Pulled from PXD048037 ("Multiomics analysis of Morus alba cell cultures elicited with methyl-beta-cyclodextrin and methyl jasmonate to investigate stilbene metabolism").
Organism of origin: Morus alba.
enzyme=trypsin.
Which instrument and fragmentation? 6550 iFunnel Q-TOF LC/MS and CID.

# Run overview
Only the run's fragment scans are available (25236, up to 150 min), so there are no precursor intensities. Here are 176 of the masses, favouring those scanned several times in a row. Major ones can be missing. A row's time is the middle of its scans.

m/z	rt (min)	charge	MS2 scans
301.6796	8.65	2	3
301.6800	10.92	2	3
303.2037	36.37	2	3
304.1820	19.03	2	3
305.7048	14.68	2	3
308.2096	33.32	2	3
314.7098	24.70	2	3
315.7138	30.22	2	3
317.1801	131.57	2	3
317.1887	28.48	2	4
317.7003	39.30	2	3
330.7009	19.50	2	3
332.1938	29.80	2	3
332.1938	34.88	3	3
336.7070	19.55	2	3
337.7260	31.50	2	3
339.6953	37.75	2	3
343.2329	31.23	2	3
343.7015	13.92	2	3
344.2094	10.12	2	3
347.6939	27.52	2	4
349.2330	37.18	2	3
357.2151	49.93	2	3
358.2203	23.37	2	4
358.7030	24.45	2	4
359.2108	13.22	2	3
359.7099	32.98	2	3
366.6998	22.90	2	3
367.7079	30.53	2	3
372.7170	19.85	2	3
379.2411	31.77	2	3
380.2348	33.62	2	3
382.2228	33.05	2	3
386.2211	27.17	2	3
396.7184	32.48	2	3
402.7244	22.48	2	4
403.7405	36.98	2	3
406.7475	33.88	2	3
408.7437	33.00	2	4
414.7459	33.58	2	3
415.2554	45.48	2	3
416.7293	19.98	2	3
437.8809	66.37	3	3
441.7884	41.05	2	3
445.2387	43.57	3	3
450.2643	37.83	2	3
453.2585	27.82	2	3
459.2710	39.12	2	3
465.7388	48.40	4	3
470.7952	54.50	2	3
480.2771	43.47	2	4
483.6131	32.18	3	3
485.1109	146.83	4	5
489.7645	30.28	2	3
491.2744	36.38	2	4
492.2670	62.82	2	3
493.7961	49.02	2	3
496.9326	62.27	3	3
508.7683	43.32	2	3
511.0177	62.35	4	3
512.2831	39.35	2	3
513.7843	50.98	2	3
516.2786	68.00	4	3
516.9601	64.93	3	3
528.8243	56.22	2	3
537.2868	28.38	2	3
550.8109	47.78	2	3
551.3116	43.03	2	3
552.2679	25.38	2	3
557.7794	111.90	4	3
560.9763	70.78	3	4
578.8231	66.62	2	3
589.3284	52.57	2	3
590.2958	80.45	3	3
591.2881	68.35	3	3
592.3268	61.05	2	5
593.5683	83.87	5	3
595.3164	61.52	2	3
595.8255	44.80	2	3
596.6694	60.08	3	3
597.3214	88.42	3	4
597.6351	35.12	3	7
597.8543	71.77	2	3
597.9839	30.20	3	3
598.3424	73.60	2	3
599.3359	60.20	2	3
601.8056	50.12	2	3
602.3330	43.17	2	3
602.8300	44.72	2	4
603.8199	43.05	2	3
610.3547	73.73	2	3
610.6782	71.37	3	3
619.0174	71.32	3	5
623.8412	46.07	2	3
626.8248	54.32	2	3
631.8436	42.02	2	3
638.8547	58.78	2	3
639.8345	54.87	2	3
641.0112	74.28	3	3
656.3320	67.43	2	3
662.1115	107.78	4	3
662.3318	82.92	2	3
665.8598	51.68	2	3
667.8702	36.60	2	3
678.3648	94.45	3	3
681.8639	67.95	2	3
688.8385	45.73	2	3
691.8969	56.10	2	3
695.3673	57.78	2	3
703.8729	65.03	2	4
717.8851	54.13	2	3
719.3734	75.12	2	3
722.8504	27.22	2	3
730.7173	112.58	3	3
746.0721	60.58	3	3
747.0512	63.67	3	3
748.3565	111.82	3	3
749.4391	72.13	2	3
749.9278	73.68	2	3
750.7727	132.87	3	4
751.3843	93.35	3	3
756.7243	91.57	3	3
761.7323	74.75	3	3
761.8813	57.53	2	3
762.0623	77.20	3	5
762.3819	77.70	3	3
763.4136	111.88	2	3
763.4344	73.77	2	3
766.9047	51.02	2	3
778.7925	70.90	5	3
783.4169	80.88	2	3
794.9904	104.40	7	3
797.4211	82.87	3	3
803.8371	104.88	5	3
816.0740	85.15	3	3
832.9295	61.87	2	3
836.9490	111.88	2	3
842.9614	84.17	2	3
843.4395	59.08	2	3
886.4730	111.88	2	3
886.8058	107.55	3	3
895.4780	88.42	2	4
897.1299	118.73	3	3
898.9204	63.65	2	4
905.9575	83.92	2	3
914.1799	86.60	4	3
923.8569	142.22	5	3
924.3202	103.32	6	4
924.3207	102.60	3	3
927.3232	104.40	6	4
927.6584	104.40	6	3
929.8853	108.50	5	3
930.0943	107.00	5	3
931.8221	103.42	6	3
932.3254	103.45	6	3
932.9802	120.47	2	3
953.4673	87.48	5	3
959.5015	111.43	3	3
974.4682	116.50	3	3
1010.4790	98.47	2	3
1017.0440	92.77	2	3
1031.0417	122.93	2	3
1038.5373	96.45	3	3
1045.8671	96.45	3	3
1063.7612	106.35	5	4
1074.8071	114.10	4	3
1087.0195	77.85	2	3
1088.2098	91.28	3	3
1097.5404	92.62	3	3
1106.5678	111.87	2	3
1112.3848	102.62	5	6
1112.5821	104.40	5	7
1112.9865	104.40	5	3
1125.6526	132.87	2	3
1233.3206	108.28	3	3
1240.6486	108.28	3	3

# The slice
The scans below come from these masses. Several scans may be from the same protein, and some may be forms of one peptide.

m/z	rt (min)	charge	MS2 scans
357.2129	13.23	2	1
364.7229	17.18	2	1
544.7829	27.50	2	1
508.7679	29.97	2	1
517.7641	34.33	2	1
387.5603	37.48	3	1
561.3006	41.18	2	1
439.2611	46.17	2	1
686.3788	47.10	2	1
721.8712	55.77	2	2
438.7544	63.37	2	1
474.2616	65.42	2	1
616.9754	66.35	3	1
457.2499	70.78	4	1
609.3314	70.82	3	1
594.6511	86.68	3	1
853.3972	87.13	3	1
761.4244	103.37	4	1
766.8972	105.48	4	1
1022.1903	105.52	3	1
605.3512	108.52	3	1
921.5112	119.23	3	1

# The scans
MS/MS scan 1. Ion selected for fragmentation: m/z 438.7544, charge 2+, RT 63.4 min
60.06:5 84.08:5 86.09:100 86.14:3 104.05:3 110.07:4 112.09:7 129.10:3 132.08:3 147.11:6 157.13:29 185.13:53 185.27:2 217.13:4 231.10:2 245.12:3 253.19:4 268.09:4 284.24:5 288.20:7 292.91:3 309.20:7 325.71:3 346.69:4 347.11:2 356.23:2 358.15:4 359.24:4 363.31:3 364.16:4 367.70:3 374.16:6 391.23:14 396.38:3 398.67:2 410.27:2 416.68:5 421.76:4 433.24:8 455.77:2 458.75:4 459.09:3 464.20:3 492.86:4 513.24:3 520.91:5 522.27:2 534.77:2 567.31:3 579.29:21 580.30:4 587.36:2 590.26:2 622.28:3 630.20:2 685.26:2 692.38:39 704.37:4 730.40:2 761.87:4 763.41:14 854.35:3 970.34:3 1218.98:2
Labelled peaks: y1 +K 147.11 | y3 +PF 391.23 | y4 +M 522.27 | y5 +G 579.29 | y6 +I 692.38 | y6^2 346.69 | y7 +A 763.41 | b2 +LA 185.13 | b7 730.40 | a2 157.13 | Imm-K-NH3 84.08 | Imm-L/I 86.09 | Imm-M 104.05
Shortlist:
1. LAIGMPFK - high, 99%

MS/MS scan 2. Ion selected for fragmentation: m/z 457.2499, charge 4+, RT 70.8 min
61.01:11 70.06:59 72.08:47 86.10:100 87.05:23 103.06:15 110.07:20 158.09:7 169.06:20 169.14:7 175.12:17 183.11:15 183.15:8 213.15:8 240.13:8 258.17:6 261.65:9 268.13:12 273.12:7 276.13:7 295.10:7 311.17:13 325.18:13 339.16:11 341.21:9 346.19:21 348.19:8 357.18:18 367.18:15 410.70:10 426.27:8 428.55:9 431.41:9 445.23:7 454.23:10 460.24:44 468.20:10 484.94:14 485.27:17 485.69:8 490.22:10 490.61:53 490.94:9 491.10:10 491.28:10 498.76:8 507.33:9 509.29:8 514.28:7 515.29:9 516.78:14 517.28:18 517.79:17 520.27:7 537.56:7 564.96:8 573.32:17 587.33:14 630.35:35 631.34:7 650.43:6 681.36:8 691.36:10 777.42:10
Labelled peaks: y1 +R 175.12 | y5 691.36 | y5^2 346.19 | y6^2 +E 410.70 | y7^2 +V 460.24 | y8^2 +I 516.78 | y9^2 +L 573.32 | y10^2 +N 630.35 | y12^3 +PI 490.61 | y13^3 +A 514.28 | b4 357.18 | b5 +P 454.23 | b7 +IN 681.36 | b2-H2O 169.06 | b3-H2O 268.13 | b4-H2O 339.16 | b8-NH3 777.42 | internal-PIN 325.18 | Imm-P 70.06 | Imm-V 72.08 | Imm-L/I 86.10 | Imm-N 87.05 | Imm-H 110.07
Shortlist:
1. EGVAPINLIVEHELHR - fairly high, 90%

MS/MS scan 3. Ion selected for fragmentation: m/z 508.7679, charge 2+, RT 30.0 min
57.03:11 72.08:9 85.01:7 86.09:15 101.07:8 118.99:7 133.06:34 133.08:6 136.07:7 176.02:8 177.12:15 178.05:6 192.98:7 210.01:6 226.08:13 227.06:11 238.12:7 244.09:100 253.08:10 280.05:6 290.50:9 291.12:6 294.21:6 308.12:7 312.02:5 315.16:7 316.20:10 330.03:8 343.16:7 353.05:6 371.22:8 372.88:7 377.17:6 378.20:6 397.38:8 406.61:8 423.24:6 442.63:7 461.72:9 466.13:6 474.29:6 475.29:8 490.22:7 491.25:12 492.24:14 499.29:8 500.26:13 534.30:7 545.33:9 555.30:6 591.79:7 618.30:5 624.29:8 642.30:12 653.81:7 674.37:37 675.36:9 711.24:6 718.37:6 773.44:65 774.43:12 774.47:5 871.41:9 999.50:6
Labelled peaks: y4 474.29 | y5 +A 545.33 | y6 +E 674.37 | y7 +V 773.44 | b2 +DQ 244.09 | b3 +V 343.16 | b6 +EAV 642.30 | b2-H2O 226.08 | a3 315.16 | precursor-NH3^2 500.26 | Imm-V 72.08 | Imm-L/I 86.09
Shortlist:
1. DQVEAVIDK - high, 99%

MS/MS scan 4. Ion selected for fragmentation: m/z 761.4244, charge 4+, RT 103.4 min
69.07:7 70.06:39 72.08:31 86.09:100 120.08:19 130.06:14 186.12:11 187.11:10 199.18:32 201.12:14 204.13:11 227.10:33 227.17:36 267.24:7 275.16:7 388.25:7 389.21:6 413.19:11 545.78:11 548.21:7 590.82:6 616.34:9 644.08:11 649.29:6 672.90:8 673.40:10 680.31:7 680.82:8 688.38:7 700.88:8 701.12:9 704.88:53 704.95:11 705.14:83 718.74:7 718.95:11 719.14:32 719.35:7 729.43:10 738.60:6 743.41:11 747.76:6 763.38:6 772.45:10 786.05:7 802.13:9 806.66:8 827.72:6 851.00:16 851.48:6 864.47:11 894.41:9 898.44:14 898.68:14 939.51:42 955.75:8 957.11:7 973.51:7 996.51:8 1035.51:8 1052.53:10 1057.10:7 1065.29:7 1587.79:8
Labelled peaks: nothing assigned
Shortlist: no confident match

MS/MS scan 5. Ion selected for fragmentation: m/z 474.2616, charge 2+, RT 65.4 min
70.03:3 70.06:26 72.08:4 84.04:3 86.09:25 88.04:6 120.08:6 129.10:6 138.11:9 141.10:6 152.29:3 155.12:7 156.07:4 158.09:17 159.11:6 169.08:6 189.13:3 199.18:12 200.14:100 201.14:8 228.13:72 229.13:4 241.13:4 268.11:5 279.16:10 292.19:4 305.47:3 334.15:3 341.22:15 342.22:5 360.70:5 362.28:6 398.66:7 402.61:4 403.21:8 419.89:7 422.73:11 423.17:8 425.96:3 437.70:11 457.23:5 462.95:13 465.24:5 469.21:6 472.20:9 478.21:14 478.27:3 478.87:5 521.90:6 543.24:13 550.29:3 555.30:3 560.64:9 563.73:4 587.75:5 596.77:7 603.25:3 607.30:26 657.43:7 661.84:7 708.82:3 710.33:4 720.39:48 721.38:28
Labelled peaks: y3 +PMR 403.21 | y4 +F 550.29 | y5 +G 607.30 | y6 +L 720.39 | y6^2 360.70 | b2 +NI 228.13 | b3 +L 341.22 | y1-NH3 158.09 | a2 200.14 | Imm-P 70.06 | Imm-L/I 86.09 | Imm-F 120.08
Shortlist:
1. NILGFPMR - fairly high, 90%

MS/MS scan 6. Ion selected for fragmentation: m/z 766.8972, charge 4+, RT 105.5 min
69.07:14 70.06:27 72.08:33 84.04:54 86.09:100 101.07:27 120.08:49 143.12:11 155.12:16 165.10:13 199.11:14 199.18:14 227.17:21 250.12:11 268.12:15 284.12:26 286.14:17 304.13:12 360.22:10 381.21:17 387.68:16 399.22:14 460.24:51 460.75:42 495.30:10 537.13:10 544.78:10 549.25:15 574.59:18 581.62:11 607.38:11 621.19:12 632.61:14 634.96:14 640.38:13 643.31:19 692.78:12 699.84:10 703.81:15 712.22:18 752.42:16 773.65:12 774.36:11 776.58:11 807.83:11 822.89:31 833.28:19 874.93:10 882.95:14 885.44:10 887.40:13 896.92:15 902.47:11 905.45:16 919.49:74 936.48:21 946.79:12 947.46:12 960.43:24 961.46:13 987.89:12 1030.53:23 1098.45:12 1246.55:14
Labelled peaks: y3 +NVK 360.22 | y8 919.49 | y8^2 460.24 | y15^2 902.47 | y24^3 946.79 | b2 +LL 227.17 | y9-NH3 1030.53 | b6-H2O 607.38 | a2 199.18 | internal-PGE 284.12 | internal-PTS 286.14 | internal-LPTS 399.22 | Imm-P 70.06 | Imm-V 72.08 | Imm-E-H2O 84.04 | Imm-L/I 86.09 | Imm-F 120.08
Shortlist:
1. LLPTSIPYDFNIHIMDFQPGEYLNVK - low, 60%

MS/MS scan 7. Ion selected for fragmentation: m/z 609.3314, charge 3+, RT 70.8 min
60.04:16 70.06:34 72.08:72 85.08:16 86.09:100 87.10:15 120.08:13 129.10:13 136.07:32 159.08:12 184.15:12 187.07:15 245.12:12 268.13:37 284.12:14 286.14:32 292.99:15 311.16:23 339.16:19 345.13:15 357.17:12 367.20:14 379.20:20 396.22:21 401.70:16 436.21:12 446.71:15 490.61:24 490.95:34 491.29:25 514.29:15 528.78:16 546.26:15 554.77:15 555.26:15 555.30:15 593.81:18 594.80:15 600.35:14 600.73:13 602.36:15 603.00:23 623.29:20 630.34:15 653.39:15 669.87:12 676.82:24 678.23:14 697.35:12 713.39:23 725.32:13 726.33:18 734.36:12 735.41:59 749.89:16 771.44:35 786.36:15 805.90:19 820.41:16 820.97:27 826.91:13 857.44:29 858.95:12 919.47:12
Same neutral mass as scan 2, in a different charge state and at about the same time. The peaks in common include that scan's b4, y10^2 and y13^3.
Labelled peaks: y6 820.41 | y7 +V 919.47 | y10^2 +NLI 630.34 | y12^2 +PI 735.41 | y13^3 +A 514.29 | b2 +EG 187.07 | b3 +V 286.14 | b4 +A 357.17 | y6-H2O^2 401.70 | b3-H2O 268.13 | b5-H2O 436.21 | internal-APIN 396.22 | Imm-P 70.06 | Imm-V 72.08 | Imm-L/I 86.09
Shortlist:
1. EGVAPINLIVEHELHR - fairly high, 90%

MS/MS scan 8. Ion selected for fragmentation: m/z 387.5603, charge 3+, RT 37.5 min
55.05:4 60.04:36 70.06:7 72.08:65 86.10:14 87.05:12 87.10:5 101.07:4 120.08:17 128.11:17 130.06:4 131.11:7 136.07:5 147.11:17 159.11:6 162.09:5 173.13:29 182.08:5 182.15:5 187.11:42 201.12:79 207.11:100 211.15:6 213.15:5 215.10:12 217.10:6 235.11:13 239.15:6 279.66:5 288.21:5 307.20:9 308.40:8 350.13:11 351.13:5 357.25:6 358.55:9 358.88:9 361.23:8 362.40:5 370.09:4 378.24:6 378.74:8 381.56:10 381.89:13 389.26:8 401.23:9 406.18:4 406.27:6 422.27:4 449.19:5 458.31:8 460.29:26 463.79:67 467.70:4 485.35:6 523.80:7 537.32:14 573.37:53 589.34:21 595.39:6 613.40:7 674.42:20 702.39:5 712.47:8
Labelled peaks: y3 +PLK 357.25 | y4 +K 485.35 | y5 +Q 613.40 | y5^2 307.20 | y6 +V 712.47 | y7^2 +V 406.27 | y8^2 +D 463.79 | y9^2 +F 537.32 | b2 +SF 235.11 | b3 +D 350.13 | b2-H2O 217.10 | a1 60.04 | a2 207.11 | precursor-H2O^3 381.56 | internal-PL 211.15 | Imm-P 70.06 | Imm-V 72.08 | Imm-L/I 86.10 | Imm-Q 101.07 | Imm-F 120.08 | precursor-H2O^3 iso1 381.89
Shortlist:
1. SFDVVQKPLK - high, 99%

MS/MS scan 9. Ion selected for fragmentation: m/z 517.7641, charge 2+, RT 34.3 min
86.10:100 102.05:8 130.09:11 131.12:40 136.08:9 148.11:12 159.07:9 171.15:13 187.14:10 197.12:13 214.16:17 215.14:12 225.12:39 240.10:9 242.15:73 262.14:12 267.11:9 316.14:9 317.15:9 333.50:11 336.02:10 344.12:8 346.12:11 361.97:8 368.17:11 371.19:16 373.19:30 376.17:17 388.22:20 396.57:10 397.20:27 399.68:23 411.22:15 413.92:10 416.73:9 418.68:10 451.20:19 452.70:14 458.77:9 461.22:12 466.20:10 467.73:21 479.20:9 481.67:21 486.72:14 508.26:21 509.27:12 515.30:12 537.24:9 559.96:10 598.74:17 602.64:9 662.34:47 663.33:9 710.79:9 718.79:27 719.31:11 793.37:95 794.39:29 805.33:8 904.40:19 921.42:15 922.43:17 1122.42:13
Labelled peaks: y2 +DK 262.14 | y6 662.34 | y7 +M 793.37 | y8 +Q 921.42 | y8^2 461.22 | b2 +LQ 242.15 | b3 +M 373.19 | y1-NH3 130.09 | y8-NH3 904.40 | y8-NH3^2 452.70 | b2-NH3 225.12 | a2 214.16 | Imm-L/I 86.10 | y8 iso1 922.43
Shortlist:
1. LQMGLTEDK - fairly high, 95%

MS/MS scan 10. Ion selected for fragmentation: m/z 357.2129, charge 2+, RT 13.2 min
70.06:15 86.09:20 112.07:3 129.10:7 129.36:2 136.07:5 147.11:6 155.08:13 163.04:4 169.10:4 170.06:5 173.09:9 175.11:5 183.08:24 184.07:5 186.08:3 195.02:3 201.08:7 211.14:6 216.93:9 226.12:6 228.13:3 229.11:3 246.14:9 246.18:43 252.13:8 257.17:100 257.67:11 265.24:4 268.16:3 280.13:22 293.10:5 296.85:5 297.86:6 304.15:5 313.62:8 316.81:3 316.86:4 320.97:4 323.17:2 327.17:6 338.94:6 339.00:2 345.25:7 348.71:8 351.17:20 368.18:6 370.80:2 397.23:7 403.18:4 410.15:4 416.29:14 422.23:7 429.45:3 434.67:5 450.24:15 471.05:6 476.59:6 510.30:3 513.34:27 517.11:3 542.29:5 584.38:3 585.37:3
Labelled peaks: y1 +K 147.11 | y2 +V 246.18 | y3 +V 345.25 | y4 +A 416.29 | y5 +P 513.34 | y5^2 257.17 | y6 +A 584.38 | b2 +EA 201.08 | y1-H2O 129.10 | b2-H2O 183.08 | b3-H2O 280.13 | b4-H2O 351.17 | b5-H2O 450.24 | a2 173.09 | internal-AP 169.10 | Imm-P 70.06
Shortlist:
1. EAPAVVK - high, 99%

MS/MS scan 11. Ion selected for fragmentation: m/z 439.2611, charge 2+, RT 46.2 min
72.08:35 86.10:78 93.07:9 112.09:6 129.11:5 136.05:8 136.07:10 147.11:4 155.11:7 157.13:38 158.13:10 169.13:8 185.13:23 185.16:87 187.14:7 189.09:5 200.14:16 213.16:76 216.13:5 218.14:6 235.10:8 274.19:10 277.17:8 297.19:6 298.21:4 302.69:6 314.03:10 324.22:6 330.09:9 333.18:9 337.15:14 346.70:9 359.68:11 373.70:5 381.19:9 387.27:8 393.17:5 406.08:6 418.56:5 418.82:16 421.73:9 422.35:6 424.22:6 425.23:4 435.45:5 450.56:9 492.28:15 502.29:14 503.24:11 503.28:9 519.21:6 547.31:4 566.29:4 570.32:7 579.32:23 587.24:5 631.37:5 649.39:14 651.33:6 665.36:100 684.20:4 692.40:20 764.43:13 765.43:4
Labelled peaks: y2 +VR 274.19 | y3 +I 387.27 | y4 +D 502.29 | y5 +Y 665.36 | y5^2 333.18 | y6 +V 764.43 | b2 +LV 213.16 | a2 185.16 | Imm-V 72.08 | Imm-L/I 86.10 | Imm-R-NH3 112.09 | Imm-Y 136.07
Shortlist:
1. LVYDIVR - fairly high, 95%

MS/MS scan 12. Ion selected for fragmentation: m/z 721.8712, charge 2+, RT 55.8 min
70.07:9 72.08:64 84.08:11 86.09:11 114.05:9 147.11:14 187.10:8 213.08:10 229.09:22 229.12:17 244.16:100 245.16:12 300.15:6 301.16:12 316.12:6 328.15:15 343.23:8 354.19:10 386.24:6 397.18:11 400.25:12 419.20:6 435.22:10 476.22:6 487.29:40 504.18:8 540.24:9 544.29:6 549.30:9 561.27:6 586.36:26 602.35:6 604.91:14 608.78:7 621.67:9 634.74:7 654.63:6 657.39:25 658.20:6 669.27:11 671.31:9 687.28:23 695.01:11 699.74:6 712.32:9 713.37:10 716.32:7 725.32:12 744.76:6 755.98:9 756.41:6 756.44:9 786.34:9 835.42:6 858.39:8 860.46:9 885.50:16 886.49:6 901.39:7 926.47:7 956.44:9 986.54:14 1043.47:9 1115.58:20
Labelled peaks: y1 +K 147.11 | y2 +P 244.16 | y3 +V 343.23 | y4 +G 400.25 | y5 +S 487.29 | y6 +V 586.36 | y7 +A 657.39 | y8 +V 756.44 | y9 +E 885.50 | y10 +T 986.54 | y11 +E 1115.58 | b2 +[Acetyl]-AD 229.09 | b3 +V 328.15 | b6 +ETE 687.28 | b7 +V 786.34 | b9 +AV 956.44 | b10 +S 1043.47 | y11-H2O^2 549.30 | b5-H2O 540.24 | b6-H2O 669.27 | a3 300.15 | internal-VS 187.10 | internal-VE 229.12 | Imm-P 70.07 | Imm-V 72.08 | Imm-K-NH3 84.08
Shortlist:
1. [Acetyl]-ADVETEVAVSGVPK - high, 99%

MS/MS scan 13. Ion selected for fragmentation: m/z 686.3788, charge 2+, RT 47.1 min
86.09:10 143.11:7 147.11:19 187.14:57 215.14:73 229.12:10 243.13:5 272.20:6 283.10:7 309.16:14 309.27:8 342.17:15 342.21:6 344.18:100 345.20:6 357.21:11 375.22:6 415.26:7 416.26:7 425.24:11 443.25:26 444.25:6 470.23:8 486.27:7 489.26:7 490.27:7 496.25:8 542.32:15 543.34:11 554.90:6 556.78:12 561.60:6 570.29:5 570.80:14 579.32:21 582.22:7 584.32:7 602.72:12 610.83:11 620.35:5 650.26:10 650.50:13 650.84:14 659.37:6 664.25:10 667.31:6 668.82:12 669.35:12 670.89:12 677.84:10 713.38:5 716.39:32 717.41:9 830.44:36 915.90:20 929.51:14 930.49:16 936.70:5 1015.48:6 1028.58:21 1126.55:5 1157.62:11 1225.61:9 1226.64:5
Labelled peaks: y1 +K 147.11 | y3 +EV 375.22 | y4 +N 489.26 | y6 +AV 659.37 | y7 +G 716.39 | y8 +N 830.44 | y9 +V 929.51 | y10 +V 1028.58 | y11 +E 1157.62 | y11^2 579.32 | b2 +TL 215.14 | b3 +E 344.18 | b4 +V 443.25 | b5 +V 542.32 | b7 +NG 713.38 | b11 1126.55 | y3-H2O 357.21 | y11-NH3^2 570.80 | b4-H2O 425.24 | a2 187.14 | internal-EV 229.12
Shortlist:
1. TLEVVNGAVNEVK - high, 99%

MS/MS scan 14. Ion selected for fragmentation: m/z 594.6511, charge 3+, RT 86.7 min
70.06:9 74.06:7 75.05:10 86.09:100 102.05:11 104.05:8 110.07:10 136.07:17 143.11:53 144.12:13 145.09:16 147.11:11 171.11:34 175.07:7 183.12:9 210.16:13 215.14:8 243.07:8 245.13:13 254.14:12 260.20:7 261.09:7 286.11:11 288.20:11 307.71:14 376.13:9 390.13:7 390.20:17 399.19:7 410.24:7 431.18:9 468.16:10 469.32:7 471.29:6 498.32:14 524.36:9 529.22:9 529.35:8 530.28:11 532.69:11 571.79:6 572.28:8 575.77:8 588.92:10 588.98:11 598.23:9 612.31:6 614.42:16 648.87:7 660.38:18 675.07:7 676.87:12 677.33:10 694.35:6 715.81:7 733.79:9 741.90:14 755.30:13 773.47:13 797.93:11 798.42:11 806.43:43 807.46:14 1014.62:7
Labelled peaks: y1^2 +K 74.06 | y2 +I 260.20 | y5 +IQL 614.42 | y5^2 307.71 | y9 1014.62 | y13^2 741.90 | y14^2 +E 806.43 | b2 +GI 171.11 | b11-H2O^2 575.77 | precursor-NH3^3 588.98 | internal-EME 390.13 | Imm-L/I 86.09 | Imm-M 104.05
Shortlist:
1. GIEMEHATDALIQLIK - fairly high, 90%

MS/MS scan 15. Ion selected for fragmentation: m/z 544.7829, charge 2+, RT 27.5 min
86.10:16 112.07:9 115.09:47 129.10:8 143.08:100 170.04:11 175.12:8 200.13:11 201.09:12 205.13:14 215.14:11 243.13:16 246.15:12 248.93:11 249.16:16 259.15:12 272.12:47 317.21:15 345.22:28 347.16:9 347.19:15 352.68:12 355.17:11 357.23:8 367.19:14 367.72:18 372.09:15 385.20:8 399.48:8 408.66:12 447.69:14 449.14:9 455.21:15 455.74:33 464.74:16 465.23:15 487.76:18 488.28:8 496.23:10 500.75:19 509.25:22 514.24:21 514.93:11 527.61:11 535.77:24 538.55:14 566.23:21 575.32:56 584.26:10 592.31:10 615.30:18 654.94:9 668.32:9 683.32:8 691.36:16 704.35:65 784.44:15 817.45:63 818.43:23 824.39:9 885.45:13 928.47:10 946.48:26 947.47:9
Labelled peaks: y3 +VAR 345.22 | y5 +TE 575.32 | y6 +E 704.35 | y6^2 352.68 | y7 +L 817.45 | y8 +E 946.48 | y9^2 +A 509.25 | b2 +AA 143.08 | b3 +E 272.12 | b4 +L 385.20 | b5 +E 514.24 | b6 +T 615.30 | y8-H2O 928.47 | y8-H2O^2 464.74 | y8-NH3^2 465.23 | y9-NH3^2 500.75 | b5-H2O 496.23 | a2 115.09 | precursor-H2O^2 535.77 | internal-AE 201.09 | internal-EL-CO 215.14 | internal-EL 243.13 | Imm-L/I 86.10
Shortlist:
1. AAELETEVAR - high, 99%

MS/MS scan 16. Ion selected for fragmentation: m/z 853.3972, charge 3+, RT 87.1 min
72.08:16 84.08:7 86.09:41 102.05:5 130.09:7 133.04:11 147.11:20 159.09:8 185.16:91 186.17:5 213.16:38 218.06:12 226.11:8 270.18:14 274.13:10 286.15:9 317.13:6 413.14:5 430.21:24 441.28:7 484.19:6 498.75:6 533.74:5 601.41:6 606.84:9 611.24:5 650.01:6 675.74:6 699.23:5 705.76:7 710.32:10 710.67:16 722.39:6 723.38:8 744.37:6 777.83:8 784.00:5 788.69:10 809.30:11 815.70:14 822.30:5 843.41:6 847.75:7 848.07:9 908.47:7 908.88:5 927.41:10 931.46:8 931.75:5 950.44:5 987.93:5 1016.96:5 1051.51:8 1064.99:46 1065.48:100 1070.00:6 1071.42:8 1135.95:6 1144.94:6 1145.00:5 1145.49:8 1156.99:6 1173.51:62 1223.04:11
Labelled peaks: y1 +K 147.11 | y5 722.39 | y6 +W 908.47 | y11^2 744.37 | y18^2 1064.99 | y19^2 +C[Carbamidomethyl] 1145.00 | y20^2 +G 1173.51 | y21^2 +V 1223.04 | y21^3 815.70 | b2 +IV 213.16 | b3 +G 270.18 | b4 +C[Carbamidomethyl] 430.21 | y1-NH3 130.09 | y15-H2O^2 950.44 | a2 185.16 | internal-VW 286.15 | Imm-V 72.08 | Imm-L/I 86.09 | Imm-C(cam) 133.04 | Imm-W 159.09 | a2 iso1 186.17 | y18^2 iso1 1065.48
Shortlist:
1. IVGC[Carbamidomethyl]PGGEGEDEHDVVWFWLEK - fairly high, 90%

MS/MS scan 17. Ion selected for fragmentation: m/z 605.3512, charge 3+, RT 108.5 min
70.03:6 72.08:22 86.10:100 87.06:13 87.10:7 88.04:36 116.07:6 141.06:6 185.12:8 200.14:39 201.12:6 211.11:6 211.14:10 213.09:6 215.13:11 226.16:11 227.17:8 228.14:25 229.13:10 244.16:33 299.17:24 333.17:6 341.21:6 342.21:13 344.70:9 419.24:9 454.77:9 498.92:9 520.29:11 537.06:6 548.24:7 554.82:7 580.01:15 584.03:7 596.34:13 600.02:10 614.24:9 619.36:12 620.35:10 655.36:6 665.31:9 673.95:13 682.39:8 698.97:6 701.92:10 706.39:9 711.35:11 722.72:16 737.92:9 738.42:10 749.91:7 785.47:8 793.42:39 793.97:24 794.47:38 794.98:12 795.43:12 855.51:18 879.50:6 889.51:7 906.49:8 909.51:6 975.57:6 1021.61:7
Labelled peaks: y3 +MLR 419.24 | y4 +T 520.29 | y5 +V 619.36 | y6 +S 706.39 | y7 +S 793.42 | b2 +NL 228.14 | b3 +A 299.17 | b8 795.43 | b10 +LL 1021.61 | y6-H2O^2 344.70 | y14-NH3^2 749.91 | b2-NH3 211.11 | b7-NH3 665.31 | a1 87.06 | a2 200.14 | internal-LS 201.12 | Imm-V 72.08 | Imm-L/I 86.10 | Imm-L/I iso1 87.10
Shortlist:
1. NLANPTALLLSSVTMLR - fairly high, 90%

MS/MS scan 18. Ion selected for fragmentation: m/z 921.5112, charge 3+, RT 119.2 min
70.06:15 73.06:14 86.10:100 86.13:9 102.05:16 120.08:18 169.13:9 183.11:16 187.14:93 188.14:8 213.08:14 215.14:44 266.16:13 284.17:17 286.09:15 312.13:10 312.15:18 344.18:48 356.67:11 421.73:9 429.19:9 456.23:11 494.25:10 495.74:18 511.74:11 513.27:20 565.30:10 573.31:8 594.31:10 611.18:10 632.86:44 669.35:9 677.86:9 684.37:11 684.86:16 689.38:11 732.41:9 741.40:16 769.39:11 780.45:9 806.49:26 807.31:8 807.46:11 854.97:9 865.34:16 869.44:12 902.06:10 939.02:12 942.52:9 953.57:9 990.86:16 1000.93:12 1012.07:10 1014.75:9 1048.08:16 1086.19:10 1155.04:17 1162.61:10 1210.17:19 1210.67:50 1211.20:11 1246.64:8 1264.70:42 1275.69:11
Labelled peaks: y2 +HK 284.17 | y8 806.49 | y9 +F 953.57 | y12 +PDV 1264.70 | y12^2 632.86 | y19^2 1012.07 | y23^2 1210.17 | b2 +TL 215.14 | b3 +E 344.18 | b6 +PEV 669.35 | y2-H2O 266.16 | y15-H2O^2 780.45 | b8-H2O 869.44 | a2 187.14 | Imm-P 70.06 | Imm-L/I 86.10 | Imm-F 120.08 | y23^2 iso1 1210.67
Shortlist:
1. TLEPEVAFLNASLIPDVFPVLAAAHK - fairly high, 90%

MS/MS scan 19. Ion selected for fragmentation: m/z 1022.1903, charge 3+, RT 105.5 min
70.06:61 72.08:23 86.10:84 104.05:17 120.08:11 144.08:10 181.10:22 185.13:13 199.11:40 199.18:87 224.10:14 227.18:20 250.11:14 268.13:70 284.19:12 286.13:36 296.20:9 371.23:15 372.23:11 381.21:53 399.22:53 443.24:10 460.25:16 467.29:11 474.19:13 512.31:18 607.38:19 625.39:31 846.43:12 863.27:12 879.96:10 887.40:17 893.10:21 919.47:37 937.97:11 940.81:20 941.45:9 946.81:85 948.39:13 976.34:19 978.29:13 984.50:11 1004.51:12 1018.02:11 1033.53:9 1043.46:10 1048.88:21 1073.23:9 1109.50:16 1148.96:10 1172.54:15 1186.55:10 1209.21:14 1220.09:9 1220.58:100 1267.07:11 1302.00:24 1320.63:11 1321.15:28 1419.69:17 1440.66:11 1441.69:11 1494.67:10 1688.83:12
Labelled peaks: y8 919.47 | y8^2 460.25 | y12 1440.66 | y20^2 1220.58 | y22^2 +SI 1320.63 | y24^2 +PT 1419.69 | b2 +LL 227.18 | b5 +PTS 512.31 | b6 +I 625.39 | b6-H2O 607.38 | a2 199.18 | internal-LPTS 399.22 | Imm-P 70.06 | Imm-V 72.08 | Imm-L/I 86.10 | Imm-M 104.05 | Imm-F 120.08
Shortlist:
1. LLPTSIPYDFNIHIMDFQPGEYLNVK - low, 60%

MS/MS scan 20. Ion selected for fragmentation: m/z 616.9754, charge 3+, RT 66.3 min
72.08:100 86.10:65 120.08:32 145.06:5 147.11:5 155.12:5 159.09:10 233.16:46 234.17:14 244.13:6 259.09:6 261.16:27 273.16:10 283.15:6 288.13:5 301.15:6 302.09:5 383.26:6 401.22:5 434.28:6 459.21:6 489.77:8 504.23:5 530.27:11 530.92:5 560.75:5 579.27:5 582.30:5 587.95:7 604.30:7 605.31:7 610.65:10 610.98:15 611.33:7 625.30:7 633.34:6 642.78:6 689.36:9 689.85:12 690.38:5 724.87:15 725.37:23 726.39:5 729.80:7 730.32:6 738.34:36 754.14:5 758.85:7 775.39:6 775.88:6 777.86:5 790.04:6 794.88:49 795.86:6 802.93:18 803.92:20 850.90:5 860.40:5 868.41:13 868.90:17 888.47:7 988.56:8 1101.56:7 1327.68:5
Labelled peaks: nothing assigned
Shortlist: no peptide assigned

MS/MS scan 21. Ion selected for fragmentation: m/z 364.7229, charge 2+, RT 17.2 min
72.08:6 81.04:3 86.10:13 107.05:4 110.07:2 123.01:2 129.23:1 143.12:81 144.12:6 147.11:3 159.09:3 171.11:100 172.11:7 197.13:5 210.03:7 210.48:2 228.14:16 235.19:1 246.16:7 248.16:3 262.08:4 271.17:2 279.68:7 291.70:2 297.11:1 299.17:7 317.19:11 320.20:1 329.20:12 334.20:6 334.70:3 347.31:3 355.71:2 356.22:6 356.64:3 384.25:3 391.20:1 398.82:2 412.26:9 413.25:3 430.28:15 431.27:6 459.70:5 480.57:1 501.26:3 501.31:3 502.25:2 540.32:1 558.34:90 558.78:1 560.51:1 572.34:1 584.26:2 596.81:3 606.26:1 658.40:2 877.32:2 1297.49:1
Labelled peaks: y2 +AR 246.16 | y3 +A 317.19 | y4 +I 430.28 | y5 +A 501.31 | y6 +G 558.34 | y7^2 +V 329.20 | b2 +AV 171.11 | b3 +G 228.14 | b4 +A 299.17 | b5 +I 412.26 | y4-NH3 413.25 | a2 143.12 | Imm-V 72.08 | Imm-L/I 86.10 | a2 iso1 144.12
Shortlist:
1. AVGAIAAR - high, 99%

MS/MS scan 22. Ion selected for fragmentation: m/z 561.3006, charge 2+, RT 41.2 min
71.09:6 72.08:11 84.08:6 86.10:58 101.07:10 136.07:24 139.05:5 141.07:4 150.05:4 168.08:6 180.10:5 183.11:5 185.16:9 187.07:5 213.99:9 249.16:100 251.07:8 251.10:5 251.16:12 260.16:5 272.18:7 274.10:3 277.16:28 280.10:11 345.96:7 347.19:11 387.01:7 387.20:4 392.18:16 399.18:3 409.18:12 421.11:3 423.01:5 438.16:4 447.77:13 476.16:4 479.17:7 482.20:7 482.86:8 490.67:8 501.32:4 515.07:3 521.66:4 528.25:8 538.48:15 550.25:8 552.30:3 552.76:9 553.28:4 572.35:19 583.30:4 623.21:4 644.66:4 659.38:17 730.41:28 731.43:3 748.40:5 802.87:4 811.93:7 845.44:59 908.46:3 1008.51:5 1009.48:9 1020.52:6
Labelled peaks: y4 501.32 | y5 +A 572.35 | y6 +S 659.38 | y7 +A 730.41 | y8 +D 845.44 | y9 +Y 1008.51 | b2 +LY 277.16 | b3 +D 392.18 | b5 +AS 550.25 | a2 249.16 | precursor-H2O^2 552.30 | Imm-V 72.08 | Imm-L/I 86.10 | Imm-Y 136.07
Shortlist:
1. LYDASANVLR - high, 99%

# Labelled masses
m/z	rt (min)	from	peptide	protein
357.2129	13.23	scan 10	EAPAVVK	Cytochrome c oxidase subunit 5b-2 (W9QF69)
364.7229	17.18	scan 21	AVGAIAAR	Peroxisomal and mitochondrial division factor 2 (W9RHF1)
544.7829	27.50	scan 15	AAELETEVAR	Peroxisomal and mitochondrial division factor 2 (W9RHF1)
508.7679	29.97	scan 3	DQVEAVIDK	Nitrogen regulatory protein P-II-like protein (W9R4B9)
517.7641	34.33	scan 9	LQMGLTEDK	Branched-chain-amino-acid aminotransferase (W9RKD9)
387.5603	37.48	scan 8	SFDVVQKPLK	Zinc finger CCCH domain-containing protein 3 (W9SF52)
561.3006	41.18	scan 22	LYDASANVLR	Mitotic checkpoint protein (W9RAF5)
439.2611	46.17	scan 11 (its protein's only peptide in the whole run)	LVYDIVR	alanine--glyoxylate transaminase (W9RBE3) (rests on one peptide)
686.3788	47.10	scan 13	TLEVVNGAVNEVK	Peroxisomal and mitochondrial division factor 2 (W9RHF1)
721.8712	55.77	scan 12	[Acetyl]-ADVETEVAVSGVPK	40S ribosomal protein S15 (W9RI49)
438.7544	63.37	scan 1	LAIGMPFK	HDS
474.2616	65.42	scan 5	NILGFPMR	Zinc finger CCCH domain-containing protein 3 (W9SF52)
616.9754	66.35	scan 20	unassigned	-
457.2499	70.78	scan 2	EGVAPINLIVEHELHR	Branched-chain-amino-acid aminotransferase (W9RKD9)
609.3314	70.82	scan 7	EGVAPINLIVEHELHR	Branched-chain-amino-acid aminotransferase (W9RKD9)
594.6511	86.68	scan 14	GIEMEHATDALIQLIK	HDS
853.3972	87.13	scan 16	IVGC[Carbamidomethyl]PGGEGEDEHDVVWFWLEK	Cytochrome c oxidase subunit 5b-2 (W9QF69)
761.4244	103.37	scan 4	unassigned	-
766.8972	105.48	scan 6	LLPTSIPYDFNIHIMDFQPGEYLNVK (uncertain)	Cupin type-2 domain-containing protein (W9SG45), if the peptide is right
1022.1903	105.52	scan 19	LLPTSIPYDFNIHIMDFQPGEYLNVK (uncertain)	Cupin type-2 domain-containing protein (W9SG45), if the peptide is right
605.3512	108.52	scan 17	NLANPTALLLSSVTMLR	Isocitrate dehydrogenase [NAD] catalytic subunit 5 (W9SLH0)
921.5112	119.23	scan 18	TLEPEVAFLNASLIPDVFPVLAAAHK	TP53RK-binding protein (W9SMK9)

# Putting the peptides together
- Scans 1 and 14: 2 peptides of 4-hydroxy-3-methylbut-2-en-1-yl diphosphate synthase (ferredoxin), chloroplastic (HDS, A0A1D8KVW1, Morus alba). These scans cover residues 437-444 and 713-728 of its 740 residues.
- Scans 2, 7 and 9: 2 peptides of Branched-chain-amino-acid aminotransferase (L484_007773, W9RKD9, Morus notabilis). These scans cover residues 236-251 and 399-407 of its 415 residues.
- Scans 5 and 8: 2 peptides of Zinc finger CCCH domain-containing protein 3 (L484_009826, W9SF52, Morus notabilis). These scans cover residues 127-134 and 394-403 of its 439 residues.
- Scans 10 and 16: 2 peptides of Cytochrome c oxidase subunit 5b-2 (L484_005136, W9QF69, Morus notabilis). These scans cover residues 100-106 and 113-134 of its 168 residues.
- Scans 13, 15 and 21: 3 peptides of Peroxisomal and mitochondrial division factor 2 (L484_021397, W9RHF1, Morus notabilis). These scans cover residues 73-90 and 243-255 of its 294 residues.